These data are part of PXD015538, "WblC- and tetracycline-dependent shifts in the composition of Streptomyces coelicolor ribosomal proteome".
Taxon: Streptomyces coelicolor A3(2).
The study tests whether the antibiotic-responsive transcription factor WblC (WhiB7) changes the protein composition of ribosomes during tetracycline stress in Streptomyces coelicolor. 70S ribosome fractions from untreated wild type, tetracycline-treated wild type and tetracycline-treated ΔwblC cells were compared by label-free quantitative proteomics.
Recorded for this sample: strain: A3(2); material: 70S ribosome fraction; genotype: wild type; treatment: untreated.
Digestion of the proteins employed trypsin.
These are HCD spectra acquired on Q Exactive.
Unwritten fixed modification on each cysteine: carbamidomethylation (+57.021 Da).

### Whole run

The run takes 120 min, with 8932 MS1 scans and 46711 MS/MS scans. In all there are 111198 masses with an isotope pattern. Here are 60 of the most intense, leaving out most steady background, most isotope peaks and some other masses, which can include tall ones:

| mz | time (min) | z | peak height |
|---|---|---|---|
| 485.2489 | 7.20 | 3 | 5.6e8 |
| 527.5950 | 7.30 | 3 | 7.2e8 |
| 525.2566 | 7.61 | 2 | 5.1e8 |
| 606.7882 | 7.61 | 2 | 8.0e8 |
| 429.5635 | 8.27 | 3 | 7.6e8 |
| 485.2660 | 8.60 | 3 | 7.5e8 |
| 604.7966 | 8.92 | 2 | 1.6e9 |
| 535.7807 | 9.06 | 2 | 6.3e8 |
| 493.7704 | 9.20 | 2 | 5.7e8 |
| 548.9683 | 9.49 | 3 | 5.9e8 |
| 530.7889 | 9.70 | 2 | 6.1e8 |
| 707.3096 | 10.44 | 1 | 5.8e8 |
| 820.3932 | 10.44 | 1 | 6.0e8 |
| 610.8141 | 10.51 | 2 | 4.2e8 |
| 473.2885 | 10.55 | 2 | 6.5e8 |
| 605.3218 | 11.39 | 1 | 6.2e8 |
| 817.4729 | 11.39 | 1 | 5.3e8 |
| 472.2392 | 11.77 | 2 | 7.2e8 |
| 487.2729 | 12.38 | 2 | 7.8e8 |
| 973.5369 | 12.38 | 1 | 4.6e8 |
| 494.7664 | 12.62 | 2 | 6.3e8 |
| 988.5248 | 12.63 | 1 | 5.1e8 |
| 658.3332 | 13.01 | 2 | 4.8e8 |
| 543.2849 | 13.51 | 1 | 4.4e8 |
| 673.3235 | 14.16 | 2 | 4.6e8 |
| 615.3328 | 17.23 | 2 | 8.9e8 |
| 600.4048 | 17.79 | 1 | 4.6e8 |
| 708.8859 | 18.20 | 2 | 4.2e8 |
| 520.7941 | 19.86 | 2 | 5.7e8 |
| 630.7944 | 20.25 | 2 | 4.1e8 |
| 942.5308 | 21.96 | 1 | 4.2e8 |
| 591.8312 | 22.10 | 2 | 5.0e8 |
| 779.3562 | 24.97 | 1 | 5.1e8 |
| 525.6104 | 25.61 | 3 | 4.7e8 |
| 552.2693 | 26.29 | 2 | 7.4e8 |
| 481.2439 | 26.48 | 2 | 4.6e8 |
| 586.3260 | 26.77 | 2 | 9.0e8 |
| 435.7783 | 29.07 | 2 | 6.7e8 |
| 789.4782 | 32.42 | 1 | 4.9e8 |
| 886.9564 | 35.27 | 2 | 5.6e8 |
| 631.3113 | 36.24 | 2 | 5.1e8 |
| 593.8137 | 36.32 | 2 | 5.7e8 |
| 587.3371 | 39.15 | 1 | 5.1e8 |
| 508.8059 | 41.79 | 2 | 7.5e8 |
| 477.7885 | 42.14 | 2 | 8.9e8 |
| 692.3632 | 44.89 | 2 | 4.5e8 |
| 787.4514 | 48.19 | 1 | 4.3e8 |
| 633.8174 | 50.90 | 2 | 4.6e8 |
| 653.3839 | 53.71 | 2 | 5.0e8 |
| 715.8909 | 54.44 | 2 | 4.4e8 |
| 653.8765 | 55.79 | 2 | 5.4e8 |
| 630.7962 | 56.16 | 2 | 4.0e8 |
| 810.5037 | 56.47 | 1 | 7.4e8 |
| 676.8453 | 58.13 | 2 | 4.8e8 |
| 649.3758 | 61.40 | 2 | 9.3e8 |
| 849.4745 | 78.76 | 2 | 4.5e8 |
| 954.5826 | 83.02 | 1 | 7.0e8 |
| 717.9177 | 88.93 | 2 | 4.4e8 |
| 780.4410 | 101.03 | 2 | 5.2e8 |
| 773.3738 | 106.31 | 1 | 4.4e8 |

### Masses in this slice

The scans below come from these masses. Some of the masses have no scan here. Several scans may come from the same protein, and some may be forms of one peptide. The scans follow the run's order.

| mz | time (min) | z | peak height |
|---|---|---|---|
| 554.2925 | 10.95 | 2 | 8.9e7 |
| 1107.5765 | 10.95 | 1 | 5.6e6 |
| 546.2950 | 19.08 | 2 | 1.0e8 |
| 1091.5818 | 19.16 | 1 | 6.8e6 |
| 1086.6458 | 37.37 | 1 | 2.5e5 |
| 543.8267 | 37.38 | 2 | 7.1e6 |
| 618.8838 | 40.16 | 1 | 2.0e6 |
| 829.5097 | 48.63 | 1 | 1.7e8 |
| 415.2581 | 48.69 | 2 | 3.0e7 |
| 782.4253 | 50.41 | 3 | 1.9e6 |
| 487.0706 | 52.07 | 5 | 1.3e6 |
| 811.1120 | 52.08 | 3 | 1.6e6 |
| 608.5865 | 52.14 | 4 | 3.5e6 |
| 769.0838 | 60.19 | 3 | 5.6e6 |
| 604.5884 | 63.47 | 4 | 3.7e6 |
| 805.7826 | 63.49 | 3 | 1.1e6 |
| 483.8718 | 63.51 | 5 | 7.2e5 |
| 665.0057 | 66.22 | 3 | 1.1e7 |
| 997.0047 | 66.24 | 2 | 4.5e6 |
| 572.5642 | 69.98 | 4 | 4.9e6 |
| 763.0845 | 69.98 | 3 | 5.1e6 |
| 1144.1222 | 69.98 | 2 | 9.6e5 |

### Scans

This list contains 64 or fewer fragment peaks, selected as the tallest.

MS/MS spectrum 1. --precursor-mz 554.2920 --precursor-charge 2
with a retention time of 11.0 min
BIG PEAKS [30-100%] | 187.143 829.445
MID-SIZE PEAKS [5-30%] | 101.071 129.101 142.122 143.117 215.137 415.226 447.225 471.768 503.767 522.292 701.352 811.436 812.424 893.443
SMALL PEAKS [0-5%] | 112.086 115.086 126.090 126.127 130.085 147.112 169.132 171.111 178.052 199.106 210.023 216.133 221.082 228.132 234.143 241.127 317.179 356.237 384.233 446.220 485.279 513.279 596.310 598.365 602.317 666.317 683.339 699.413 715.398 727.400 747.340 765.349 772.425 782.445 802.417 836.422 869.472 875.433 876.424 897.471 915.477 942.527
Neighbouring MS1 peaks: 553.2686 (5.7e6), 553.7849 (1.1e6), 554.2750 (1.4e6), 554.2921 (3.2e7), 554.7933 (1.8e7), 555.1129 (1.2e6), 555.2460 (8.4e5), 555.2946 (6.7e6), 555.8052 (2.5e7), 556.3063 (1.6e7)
Interpreted peaks: {"147.112": "y1 +K", "234.143": "y2 +S", "666.317": "y5 +REM[Oxidation]", "836.422": "y7 +GI", "893.443": "y8 +G", "447.225": "y8++", "503.767": "y9++ +L", "215.137": "b2 +TL", "598.365": "b6", "727.400": "b7 +E", "129.101": "y1-H2O", "130.085": "y1-NH3", "216.133": "y2-H2O", "317.179": "y3-CH4SO", "446.220": "y4-CH4SO", "602.317": "y5-CH4SO", "715.398": "y6-CH4SO", "772.425": "y7-CH4SO", "829.445": "y8-CH4SO", "875.433": "y8-H2O", "876.424": "y8-NH3", "415.226": "y8-CH4SO++", "942.527": "y9-CH4SO", "471.768": "y9-CH4SO++", "897.471": "b9-CH4SO", "187.143": "a2", "699.413": "a7", "522.292": "precursor-CH4SO++", "143.117": "internal-LG-CO", "171.111": "internal-LG", "228.132": "internal-LGG", "384.233": "internal-GGIR", "112.086": "imm R-NH3"}
Candidate: TLGGIREM[Oxidation]SK (high)
Protein: Small ribosomal subunit protein uS2 (rpsB, O31212)

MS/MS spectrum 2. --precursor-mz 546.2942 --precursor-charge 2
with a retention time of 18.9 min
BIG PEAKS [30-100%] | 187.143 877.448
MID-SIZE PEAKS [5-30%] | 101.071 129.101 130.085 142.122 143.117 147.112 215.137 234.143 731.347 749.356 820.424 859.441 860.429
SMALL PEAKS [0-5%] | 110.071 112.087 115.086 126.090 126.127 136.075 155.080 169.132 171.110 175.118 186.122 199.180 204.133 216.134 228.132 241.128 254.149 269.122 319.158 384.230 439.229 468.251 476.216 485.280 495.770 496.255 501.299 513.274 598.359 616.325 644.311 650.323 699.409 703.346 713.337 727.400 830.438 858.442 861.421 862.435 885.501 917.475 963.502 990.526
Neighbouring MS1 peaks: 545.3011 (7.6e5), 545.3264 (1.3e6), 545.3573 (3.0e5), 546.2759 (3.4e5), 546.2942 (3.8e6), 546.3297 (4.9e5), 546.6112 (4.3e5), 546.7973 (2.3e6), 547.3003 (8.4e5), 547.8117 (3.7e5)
Relative to scan 1, this peptide measures about 16.00 Da lighter. The peaks in common include that scan's b2, b6, b7, y1 and y2. Shifted by that mass, divided by the ion's charge: that scan's y5 to 650.323, y7 to 820.424, y8 to 877.448, y8++ to 439.229, y9++ to 495.770.
Interpreted peaks: {"147.112": "y1 +K", "234.143": "y2 +S", "650.323": "y5 +REM", "820.424": "y7 +GI", "877.448": "y8 +G", "439.229": "y8++", "990.526": "y9 +L", "495.770": "y9++", "215.137": "b2 +TL", "598.359": "b6", "727.400": "b7 +E", "858.442": "b8 +M", "129.101": "y1-H2O", "130.085": "y1-NH3", "216.134": "y2-H2O", "476.216": "y4-H2O", "859.441": "y8-H2O", "860.429": "y8-NH3", "254.149": "b3-H2O", "187.143": "a2", "699.409": "a7", "143.117": "internal-LG-CO", "171.110": "internal-LG", "228.132": "internal-LGG", "384.230": "internal-GGIR", "112.087": "imm R-NH3"}
Candidate: TLGGIREMSK (high)
Protein: Small ribosomal subunit protein uS2 (rpsB, O31212)

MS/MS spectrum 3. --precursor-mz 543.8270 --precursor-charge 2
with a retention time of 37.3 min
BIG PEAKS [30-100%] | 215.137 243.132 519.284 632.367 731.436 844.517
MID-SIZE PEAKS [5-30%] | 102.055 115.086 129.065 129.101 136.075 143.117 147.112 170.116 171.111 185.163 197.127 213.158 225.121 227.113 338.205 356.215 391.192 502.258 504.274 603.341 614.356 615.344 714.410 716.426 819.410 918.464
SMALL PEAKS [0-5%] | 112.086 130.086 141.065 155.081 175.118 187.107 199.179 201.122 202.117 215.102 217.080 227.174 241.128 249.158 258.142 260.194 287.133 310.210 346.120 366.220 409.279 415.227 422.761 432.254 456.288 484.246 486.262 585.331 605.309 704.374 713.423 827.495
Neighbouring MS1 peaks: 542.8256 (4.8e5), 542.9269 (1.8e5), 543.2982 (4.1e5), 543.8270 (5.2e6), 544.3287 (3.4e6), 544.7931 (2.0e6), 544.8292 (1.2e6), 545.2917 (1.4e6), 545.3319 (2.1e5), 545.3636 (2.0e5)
Interpreted peaks: {"147.112": "y1 +K", "432.254": "y3 +RE", "519.284": "y4 +S", "632.367": "y5 +L", "731.436": "y6 +V", "366.220": "y6++", "844.517": "y7 +L", "422.761": "y7++", "243.132": "b2 +EL", "356.215": "b3 +L", "129.101": "y1-H2O", "130.086": "y1-NH3", "258.142": "y2-H2O", "415.227": "y3-NH3", "502.258": "y4-NH3", "614.356": "y5-H2O", "615.344": "y5-NH3", "713.423": "y6-H2O", "714.410": "y6-NH3", "827.495": "y7-NH3", "225.121": "b2-H2O", "338.205": "b3-H2O", "102.055": "a1", "215.137": "a2", "185.163": "internal-LV-CO", "199.179": "internal-LL-CO", "201.122": "internal-LS", "213.158": "internal-LV", "227.174": "internal-LL", "456.288": "internal-VLSR", "486.262": "internal-LSRE", "112.086": "imm R-NH3"}
Candidate: ELLVLSREK (high)
Protein: Small ribosomal subunit protein uS2 (rpsB, O31212)

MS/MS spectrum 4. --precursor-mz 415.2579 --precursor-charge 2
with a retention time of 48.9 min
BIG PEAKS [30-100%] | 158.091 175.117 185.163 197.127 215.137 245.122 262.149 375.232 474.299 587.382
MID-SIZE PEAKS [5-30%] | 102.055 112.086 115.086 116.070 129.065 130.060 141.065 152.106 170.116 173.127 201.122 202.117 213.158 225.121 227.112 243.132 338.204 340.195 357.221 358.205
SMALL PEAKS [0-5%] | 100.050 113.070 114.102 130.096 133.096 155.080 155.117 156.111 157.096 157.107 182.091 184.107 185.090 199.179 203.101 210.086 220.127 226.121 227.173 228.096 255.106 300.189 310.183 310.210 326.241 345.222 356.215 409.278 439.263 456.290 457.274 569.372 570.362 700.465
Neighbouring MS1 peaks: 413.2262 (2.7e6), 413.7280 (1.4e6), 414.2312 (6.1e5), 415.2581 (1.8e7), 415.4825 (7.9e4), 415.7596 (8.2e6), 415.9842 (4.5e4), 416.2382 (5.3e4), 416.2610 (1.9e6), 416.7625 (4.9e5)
Relative to scan 3, this peptide measures about 257.14 Da lighter. Recurring here: scan 3's b2 and b3. Shifted by that mass: that scan's y3 to 175.117 (y1 here), y4 to 262.149 (y2 here), y5 to 375.232 (y3 here), y6 to 474.299 (y4 here), y7 to 587.382 (y5 here).
Interpreted peaks: {"175.117": "y1 +R", "262.149": "y2 +S", "375.232": "y3 +L", "474.299": "y4 +V", "587.382": "y5 +L", "700.465": "y6 +L", "243.132": "b2 +EL", "356.215": "b3 +L", "157.107": "y1-H2O", "158.091": "y1-NH3", "245.122": "y2-NH3", "357.221": "y3-H2O", "358.205": "y3-NH3", "456.290": "y4-H2O", "457.274": "y4-NH3", "569.372": "y5-H2O", "570.362": "y5-NH3", "225.121": "b2-H2O", "338.204": "b3-H2O", "102.055": "a1", "215.137": "a2", "173.127": "internal-LS-CO", "185.163": "internal-LV-CO", "199.179": "internal-LL-CO", "201.122": "internal-LS", "213.158": "internal-LV", "227.173": "internal-LL", "300.189": "internal-VLS", "326.241": "internal-LLV", "112.086": "imm R-NH3"}
Candidate: ELLVLSR (high)
Protein: Small ribosomal subunit protein uS2 (rpsB, O31212)

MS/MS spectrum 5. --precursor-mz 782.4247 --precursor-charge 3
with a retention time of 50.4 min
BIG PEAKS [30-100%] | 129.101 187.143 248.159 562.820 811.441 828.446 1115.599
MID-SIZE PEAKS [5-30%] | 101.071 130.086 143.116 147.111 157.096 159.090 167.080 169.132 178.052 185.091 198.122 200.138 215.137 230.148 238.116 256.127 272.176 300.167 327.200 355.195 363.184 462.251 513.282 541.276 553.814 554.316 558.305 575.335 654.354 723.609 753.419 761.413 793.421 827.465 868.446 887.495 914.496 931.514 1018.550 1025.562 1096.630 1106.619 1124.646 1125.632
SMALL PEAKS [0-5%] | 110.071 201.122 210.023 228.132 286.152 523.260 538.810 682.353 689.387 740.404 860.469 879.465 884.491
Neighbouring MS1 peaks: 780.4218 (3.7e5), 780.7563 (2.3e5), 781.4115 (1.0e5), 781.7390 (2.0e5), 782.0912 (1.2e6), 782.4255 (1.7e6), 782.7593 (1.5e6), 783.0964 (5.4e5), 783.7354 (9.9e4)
Interpreted peaks: {"147.111": "y1 +K", "248.159": "y2 +T", "363.184": "y3 +D", "462.251": "y4 +V", "575.335": "y5 +I", "761.413": "y6 +W", "931.514": "y8 +AV", "1018.550": "y9 +S", "1115.599": "y10 +P", "558.305": "y10++", "215.137": "b2 +TL", "129.101": "y1-H2O", "130.086": "y1-NH3", "230.148": "y2-H2O", "914.496": "y8-NH3", "355.195": "b7-H2O++", "187.143": "a2", "228.132": "internal-LGG", "238.116": "internal-PSA-H2O", "256.127": "internal-PSA", "541.276": "internal-PSAVW", "654.354": "internal-PSAVWI", "143.116": "imm K(ac)", "159.090": "imm W"}
Candidate: TLGGIREM[Oxidation]SK[Acetyl]VPSAVWIVDTK (fairly high)
Protein: Small ribosomal subunit protein uS2 (rpsB, O31212)

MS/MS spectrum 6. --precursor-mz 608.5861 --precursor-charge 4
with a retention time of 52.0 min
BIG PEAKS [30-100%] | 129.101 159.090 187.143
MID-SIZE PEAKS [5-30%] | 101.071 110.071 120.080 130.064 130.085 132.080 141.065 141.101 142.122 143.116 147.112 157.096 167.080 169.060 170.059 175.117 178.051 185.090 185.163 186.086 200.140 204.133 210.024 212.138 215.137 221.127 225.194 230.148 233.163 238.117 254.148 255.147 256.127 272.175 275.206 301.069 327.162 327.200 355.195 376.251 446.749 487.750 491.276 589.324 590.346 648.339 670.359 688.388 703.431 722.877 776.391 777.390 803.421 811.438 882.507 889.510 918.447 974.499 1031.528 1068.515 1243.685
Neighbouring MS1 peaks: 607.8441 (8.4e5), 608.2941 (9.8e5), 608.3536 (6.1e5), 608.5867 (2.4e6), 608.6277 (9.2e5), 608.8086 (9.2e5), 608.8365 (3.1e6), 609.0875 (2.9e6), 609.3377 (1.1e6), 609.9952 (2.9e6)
Interpreted peaks: {"147.112": "y1 +K", "275.206": "y2 +K", "376.251": "y3 +T", "491.276": "y4 +D", "590.346": "y5 +V", "703.431": "y6 +I", "889.510": "y7 +W", "1243.685": "y11", "215.137": "b2 +TL", "129.101": "y1-H2O", "130.085": "y1-NH3", "254.148": "b3-H2O", "187.143": "a2", "238.117": "internal-PSA-H2O", "256.127": "internal-PSA", "355.195": "internal-VPSA", "159.090": "imm W"}
Candidate: TLGGIREM[Oxidation]SKVPSAVWIVDTKK (fairly high)
Protein: Small ribosomal subunit protein uS2 (rpsB, O31212)

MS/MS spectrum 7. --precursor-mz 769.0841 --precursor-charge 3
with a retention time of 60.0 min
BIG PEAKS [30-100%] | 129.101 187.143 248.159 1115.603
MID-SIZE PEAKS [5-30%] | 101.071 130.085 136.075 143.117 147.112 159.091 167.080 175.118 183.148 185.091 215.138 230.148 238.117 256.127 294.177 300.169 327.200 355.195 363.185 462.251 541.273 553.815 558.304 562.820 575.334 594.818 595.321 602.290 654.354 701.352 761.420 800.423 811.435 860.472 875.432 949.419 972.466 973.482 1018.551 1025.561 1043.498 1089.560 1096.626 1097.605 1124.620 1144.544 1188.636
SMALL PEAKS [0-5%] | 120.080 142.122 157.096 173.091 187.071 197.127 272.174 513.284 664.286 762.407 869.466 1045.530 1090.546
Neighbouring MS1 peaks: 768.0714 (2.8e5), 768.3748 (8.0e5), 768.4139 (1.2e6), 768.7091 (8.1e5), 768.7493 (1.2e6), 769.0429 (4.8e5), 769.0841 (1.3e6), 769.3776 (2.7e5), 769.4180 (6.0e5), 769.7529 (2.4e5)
Interpreted peaks: {"147.112": "y1 +K", "248.159": "y2 +T", "363.185": "y3 +D", "462.251": "y4 +V", "575.334": "y5 +I", "761.420": "y6 +W", "860.472": "y7 +V", "1018.551": "y9 +SA", "1115.603": "y10 +P", "558.304": "y10++", "215.138": "b2 +TL", "1089.560": "b10", "1188.636": "b11 +V", "594.818": "b11++", "129.101": "y1-H2O", "130.085": "y1-NH3", "230.148": "y2-H2O", "173.091": "y3-H2O++", "1097.605": "y10-H2O", "197.127": "b2-H2O", "355.195": "b7-H2O++", "1025.561": "b10-CH4SO", "187.143": "a2", "762.407": "precursor-H2O+++", "157.096": "internal-PS-CO", "167.080": "internal-PS-H2O", "185.091": "internal-PS", "238.117": "internal-PSA-H2O", "256.127": "internal-PSA", "272.174": "internal-WI-CO", "300.169": "internal-WI", "541.273": "internal-PSAVW", "654.354": "internal-PSAVWI", "159.091": "imm W", "595.321": "b11++ M+1"}
Candidate: TLGGIREM[Oxidation]SKVPSAVWIVDTK via the M+2 peak (high)
Protein: Small ribosomal subunit protein uS2 (rpsB, O31212)

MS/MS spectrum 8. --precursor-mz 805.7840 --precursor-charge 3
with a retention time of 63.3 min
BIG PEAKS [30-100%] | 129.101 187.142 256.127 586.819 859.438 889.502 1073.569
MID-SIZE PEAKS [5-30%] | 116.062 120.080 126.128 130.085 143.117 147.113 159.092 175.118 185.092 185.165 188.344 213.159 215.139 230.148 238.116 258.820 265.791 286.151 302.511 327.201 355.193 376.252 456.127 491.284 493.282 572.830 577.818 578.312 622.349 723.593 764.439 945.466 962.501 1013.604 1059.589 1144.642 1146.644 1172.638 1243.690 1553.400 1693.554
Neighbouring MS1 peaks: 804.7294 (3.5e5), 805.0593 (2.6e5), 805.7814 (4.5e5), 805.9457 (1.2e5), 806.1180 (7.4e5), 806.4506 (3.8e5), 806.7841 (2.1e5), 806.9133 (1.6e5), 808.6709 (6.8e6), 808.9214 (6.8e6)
Relative to scan 6, this peptide measures about 15.99 Da lighter. The peaks in common include scan 6's b2, y1, y3, y4, y7 and y11.
Interpreted peaks: {"147.113": "y1 +K", "376.252": "y3 +TK", "491.284": "y4 +D", "889.502": "y7 +WIV", "1146.644": "y10 +SAV", "1243.690": "y11 +P", "622.349": "y11++", "215.139": "b2 +TL", "945.466": "b9", "1073.569": "b10 +K", "1172.638": "b11 +V", "586.819": "b11++", "129.101": "y1-H2O", "130.085": "y1-NH3", "577.818": "b11-H2O++", "578.312": "b11-NH3++", "187.142": "a2", "1144.642": "a11", "185.092": "internal-PS", "185.165": "internal-IV-CO", "213.159": "internal-IV", "230.148": "internal-TK", "238.116": "internal-PSA-H2O", "256.127": "internal-PSA", "286.151": "internal-RE", "355.193": "internal-VPSA", "159.092": "imm W"}
Candidate: TLGGIREMSKVPSAVWIVDTKK (fairly high)
Protein: Small ribosomal subunit protein uS2 (rpsB, O31212)

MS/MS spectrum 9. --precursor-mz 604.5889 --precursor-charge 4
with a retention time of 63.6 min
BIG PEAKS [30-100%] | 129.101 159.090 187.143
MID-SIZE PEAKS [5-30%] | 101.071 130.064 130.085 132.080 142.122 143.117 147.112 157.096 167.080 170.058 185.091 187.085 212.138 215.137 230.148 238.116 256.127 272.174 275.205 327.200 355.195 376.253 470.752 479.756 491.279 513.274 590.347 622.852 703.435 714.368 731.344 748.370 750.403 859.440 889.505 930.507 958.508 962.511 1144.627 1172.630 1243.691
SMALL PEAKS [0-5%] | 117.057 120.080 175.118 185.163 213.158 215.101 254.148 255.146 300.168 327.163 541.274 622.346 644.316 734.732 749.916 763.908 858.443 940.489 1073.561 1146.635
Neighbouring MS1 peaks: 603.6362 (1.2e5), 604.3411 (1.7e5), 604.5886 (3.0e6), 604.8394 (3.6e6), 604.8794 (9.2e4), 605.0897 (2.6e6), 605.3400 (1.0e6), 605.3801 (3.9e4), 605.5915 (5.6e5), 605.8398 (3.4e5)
Same neutral mass as scan 8, at another charge and at about the same time. Shared peaks include scan 8's b11, y1, y3, y4, y7, y10, y11 and y11++.
Interpreted peaks: {"147.112": "y1 +K", "275.205": "y2 +K", "376.253": "y3 +T", "491.279": "y4 +D", "590.347": "y5 +V", "703.435": "y6 +I", "889.505": "y7 +W", "1146.635": "y10 +SAV", "1243.691": "y11 +P", "622.346": "y11++", "215.137": "b2 +TL", "858.443": "b8", "1073.561": "b10 +SK", "1172.630": "b11 +V", "714.368": "b14++ +PSA", "763.908": "b15++ +V", "129.101": "y1-H2O", "130.085": "y1-NH3", "254.148": "b3-H2O", "355.195": "b7-H2O++", "187.143": "a2", "157.096": "internal-PS-CO", "167.080": "internal-PS-H2O", "185.091": "internal-PS", "185.163": "internal-IV-CO", "212.138": "internal-TK-H2O", "213.158": "internal-IV", "215.101": "internal-VD", "230.148": "internal-TK", "238.116": "internal-PSA-H2O", "256.127": "internal-PSA", "272.174": "internal-WI-CO", "300.168": "internal-WI", "541.274": "internal-PSAVW", "159.090": "imm W", "622.852": "y11++ M+1"}
Candidate: TLGGIREMSKVPSAVWIVDTKK (high)
Protein: Small ribosomal subunit protein uS2 (rpsB, O31212)

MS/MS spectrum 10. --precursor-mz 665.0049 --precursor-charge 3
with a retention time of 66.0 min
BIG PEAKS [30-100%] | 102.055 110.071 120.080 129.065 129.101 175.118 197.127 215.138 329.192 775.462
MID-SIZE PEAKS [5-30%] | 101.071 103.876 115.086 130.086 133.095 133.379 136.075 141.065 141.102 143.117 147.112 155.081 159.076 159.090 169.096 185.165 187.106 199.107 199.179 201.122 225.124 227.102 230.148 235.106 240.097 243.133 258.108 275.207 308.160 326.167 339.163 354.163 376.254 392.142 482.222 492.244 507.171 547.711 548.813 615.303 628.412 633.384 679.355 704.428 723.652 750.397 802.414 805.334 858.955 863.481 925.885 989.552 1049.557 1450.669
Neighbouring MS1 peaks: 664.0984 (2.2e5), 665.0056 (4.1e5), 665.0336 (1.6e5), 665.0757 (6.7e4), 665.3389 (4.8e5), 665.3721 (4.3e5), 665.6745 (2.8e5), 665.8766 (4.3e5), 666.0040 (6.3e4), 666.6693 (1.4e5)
Interpreted peaks: {"147.112": "y1 +K", "275.207": "y2 +K", "376.254": "y3 +T", "633.384": "y6 +SGL", "704.428": "y7 +A", "775.462": "y8 +A", "989.552": "y10 +DV", "243.133": "b2 +EL", "129.101": "y1-H2O", "130.086": "y1-NH3", "802.414": "y15-H2O++", "225.124": "b2-H2O", "354.163": "b3-H2O", "482.222": "b4-H2O", "102.055": "a1", "215.138": "a2", "392.142": "internal-DFE", "507.171": "internal-DFED", "101.071": "imm Q", "120.080": "imm F"}
Candidate: ELEQIDFEDVAASGLTKK (fairly high)
Protein: Small ribosomal subunit protein uS2 (rpsB, O31212)

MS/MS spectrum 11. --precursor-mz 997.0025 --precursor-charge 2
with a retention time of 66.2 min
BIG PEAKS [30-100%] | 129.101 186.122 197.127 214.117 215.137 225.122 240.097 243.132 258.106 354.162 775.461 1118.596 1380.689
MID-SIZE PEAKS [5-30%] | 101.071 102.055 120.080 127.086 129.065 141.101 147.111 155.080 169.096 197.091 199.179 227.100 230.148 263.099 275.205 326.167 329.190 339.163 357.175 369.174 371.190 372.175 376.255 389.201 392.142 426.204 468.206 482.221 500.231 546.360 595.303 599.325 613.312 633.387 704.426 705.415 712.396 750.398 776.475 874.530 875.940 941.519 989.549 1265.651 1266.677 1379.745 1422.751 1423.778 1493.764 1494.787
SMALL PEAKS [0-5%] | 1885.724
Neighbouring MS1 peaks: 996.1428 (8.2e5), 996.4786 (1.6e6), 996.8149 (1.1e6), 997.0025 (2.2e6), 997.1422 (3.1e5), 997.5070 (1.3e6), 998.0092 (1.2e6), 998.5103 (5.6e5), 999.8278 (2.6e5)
Same neutral mass as scan 10, in a different charge state and at about the same time. Recurring here: that scan's b2, y1, y2, y3, y6, y7, y8 and y10.
Interpreted peaks: {"147.111": "y1 +K", "275.205": "y2 +K", "376.255": "y3 +T", "546.360": "y5 +GL", "633.387": "y6 +S", "704.426": "y7 +A", "775.461": "y8 +A", "874.530": "y9 +V", "989.549": "y10 +D", "1118.596": "y11 +E", "1265.651": "y12 +F", "1380.689": "y13 +D", "1493.764": "y14 +I", "875.940": "y16++ +EQ", "243.132": "b2 +EL", "372.175": "b3 +E", "500.231": "b4 +Q", "613.312": "b5 +I", "129.101": "y1-H2O", "225.122": "b2-H2O", "354.162": "b3-H2O", "482.221": "b4-H2O", "595.303": "b5-H2O", "102.055": "a1", "215.137": "a2", "230.148": "internal-TK", "240.097": "internal-EQ-H2O", "258.106": "internal-EQ", "263.099": "internal-DF", "357.175": "internal-QID", "371.190": "internal-LEQ", "392.142": "internal-DFE", "101.071": "imm Q", "120.080": "imm F"}
Candidate: ELEQIDFEDVAASGLTKK (high)
Protein: Small ribosomal subunit protein uS2 (rpsB, O31212)

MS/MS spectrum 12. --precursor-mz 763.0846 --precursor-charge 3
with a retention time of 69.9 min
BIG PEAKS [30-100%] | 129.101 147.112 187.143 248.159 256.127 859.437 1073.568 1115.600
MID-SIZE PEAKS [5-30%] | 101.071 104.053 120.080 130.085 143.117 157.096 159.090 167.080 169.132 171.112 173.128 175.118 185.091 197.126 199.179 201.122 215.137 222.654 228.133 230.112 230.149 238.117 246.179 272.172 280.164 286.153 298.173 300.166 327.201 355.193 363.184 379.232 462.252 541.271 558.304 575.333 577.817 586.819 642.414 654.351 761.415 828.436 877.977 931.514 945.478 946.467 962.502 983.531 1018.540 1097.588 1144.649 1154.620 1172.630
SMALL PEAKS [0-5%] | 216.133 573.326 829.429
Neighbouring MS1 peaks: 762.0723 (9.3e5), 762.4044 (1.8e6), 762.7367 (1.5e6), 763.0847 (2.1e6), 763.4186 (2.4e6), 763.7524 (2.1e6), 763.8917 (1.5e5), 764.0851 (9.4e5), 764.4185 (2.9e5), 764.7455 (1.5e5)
Against scan 9, the neutral mass is about 128.09 Da lighter. Recurring here: that scan's b2, b10, b11 and y1. Moved by the same mass: scan 9's y3 to 248.159 (y2 here), y4 to 363.184 (y3 here), y5 to 462.252 (y4 here), y6 to 575.333 (y5 here), y7 to 761.415 (y6 here).
Interpreted peaks: {"147.112": "y1 +K", "248.159": "y2 +T", "363.184": "y3 +D", "462.252": "y4 +V", "575.333": "y5 +I", "761.415": "y6 +W", "931.514": "y8 +AV", "1018.540": "y9 +S", "1115.600": "y10 +P", "558.304": "y10++", "215.137": "b2 +TL", "945.478": "b9", "1073.568": "b10 +K", "1172.630": "b11 +V", "586.819": "b11++", "129.101": "y1-H2O", "130.085": "y1-NH3", "230.149": "y2-H2O", "1097.588": "y10-H2O", "197.126": "b2-H2O", "1154.620": "b11-H2O", "577.817": "b11-H2O++", "187.143": "a2", "143.117": "internal-LG-CO", "157.096": "internal-PS-CO", "167.080": "internal-PS-H2O", "171.112": "internal-LG", "185.091": "internal-PS", "216.133": "internal-SK", "228.133": "internal-LGG", "238.117": "internal-PSA-H2O", "256.127": "internal-PSA", "272.172": "internal-WI-CO", "286.153": "internal-VW", "300.166": "internal-WI", "355.193": "internal-VPSA", "541.271": "internal-PSAVW", "654.351": "internal-PSAVWI", "104.053": "imm M", "159.090": "imm W"}
Candidate: TLGGIREMSKVPSAVWIVDTK (high)
Protein: Small ribosomal subunit protein uS2 (rpsB, O31212)

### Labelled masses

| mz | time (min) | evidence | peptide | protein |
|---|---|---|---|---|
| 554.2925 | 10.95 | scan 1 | TLGGIREM[Oxidation]SK | rpsB |
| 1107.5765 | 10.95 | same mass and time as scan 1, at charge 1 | TLGGIREM[Oxidation]SK | rpsB |
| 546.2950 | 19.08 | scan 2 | TLGGIREMSK | rpsB |
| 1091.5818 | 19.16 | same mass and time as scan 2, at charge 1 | TLGGIREMSK | rpsB |
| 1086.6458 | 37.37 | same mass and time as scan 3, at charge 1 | ELLVLSREK | rpsB |
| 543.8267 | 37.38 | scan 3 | ELLVLSREK | rpsB |
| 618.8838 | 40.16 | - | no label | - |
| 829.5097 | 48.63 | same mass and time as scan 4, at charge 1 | ELLVLSR | rpsB |
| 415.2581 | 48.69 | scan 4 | ELLVLSR | rpsB |
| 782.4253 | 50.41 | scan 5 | TLGGIREM[Oxidation]SK[Acetyl]VPSAVWIVDTK | rpsB |
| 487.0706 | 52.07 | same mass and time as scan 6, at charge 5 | TLGGIREM[Oxidation]SKVPSAVWIVDTKK | rpsB |
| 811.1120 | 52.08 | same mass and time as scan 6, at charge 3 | TLGGIREM[Oxidation]SKVPSAVWIVDTKK | rpsB |
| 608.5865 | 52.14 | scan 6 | TLGGIREM[Oxidation]SKVPSAVWIVDTKK | rpsB |
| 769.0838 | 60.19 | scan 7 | TLGGIREM[Oxidation]SKVPSAVWIVDTK via the M+2 peak | rpsB |
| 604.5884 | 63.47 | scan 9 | TLGGIREMSKVPSAVWIVDTKK | rpsB |
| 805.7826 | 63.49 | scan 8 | TLGGIREMSKVPSAVWIVDTKK | rpsB |
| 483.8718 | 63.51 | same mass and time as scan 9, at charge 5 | TLGGIREMSKVPSAVWIVDTKK | rpsB |
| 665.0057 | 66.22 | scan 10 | ELEQIDFEDVAASGLTKK | rpsB |
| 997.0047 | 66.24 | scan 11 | ELEQIDFEDVAASGLTKK | rpsB |
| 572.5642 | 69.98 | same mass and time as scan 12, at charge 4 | TLGGIREMSKVPSAVWIVDTK | rpsB |
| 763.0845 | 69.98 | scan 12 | TLGGIREMSKVPSAVWIVDTK | rpsB |
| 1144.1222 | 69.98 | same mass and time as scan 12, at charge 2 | TLGGIREMSKVPSAVWIVDTK | rpsB |

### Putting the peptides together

- Scans 1, 2, 3, 4, 5, 6, 7, 8, 9, 10, 11 and 12: 6 peptides of Small ribosomal subunit protein uS2 (rpsB, O31212). These scans cover residues 116-142 and 148-169 of its 310 residues.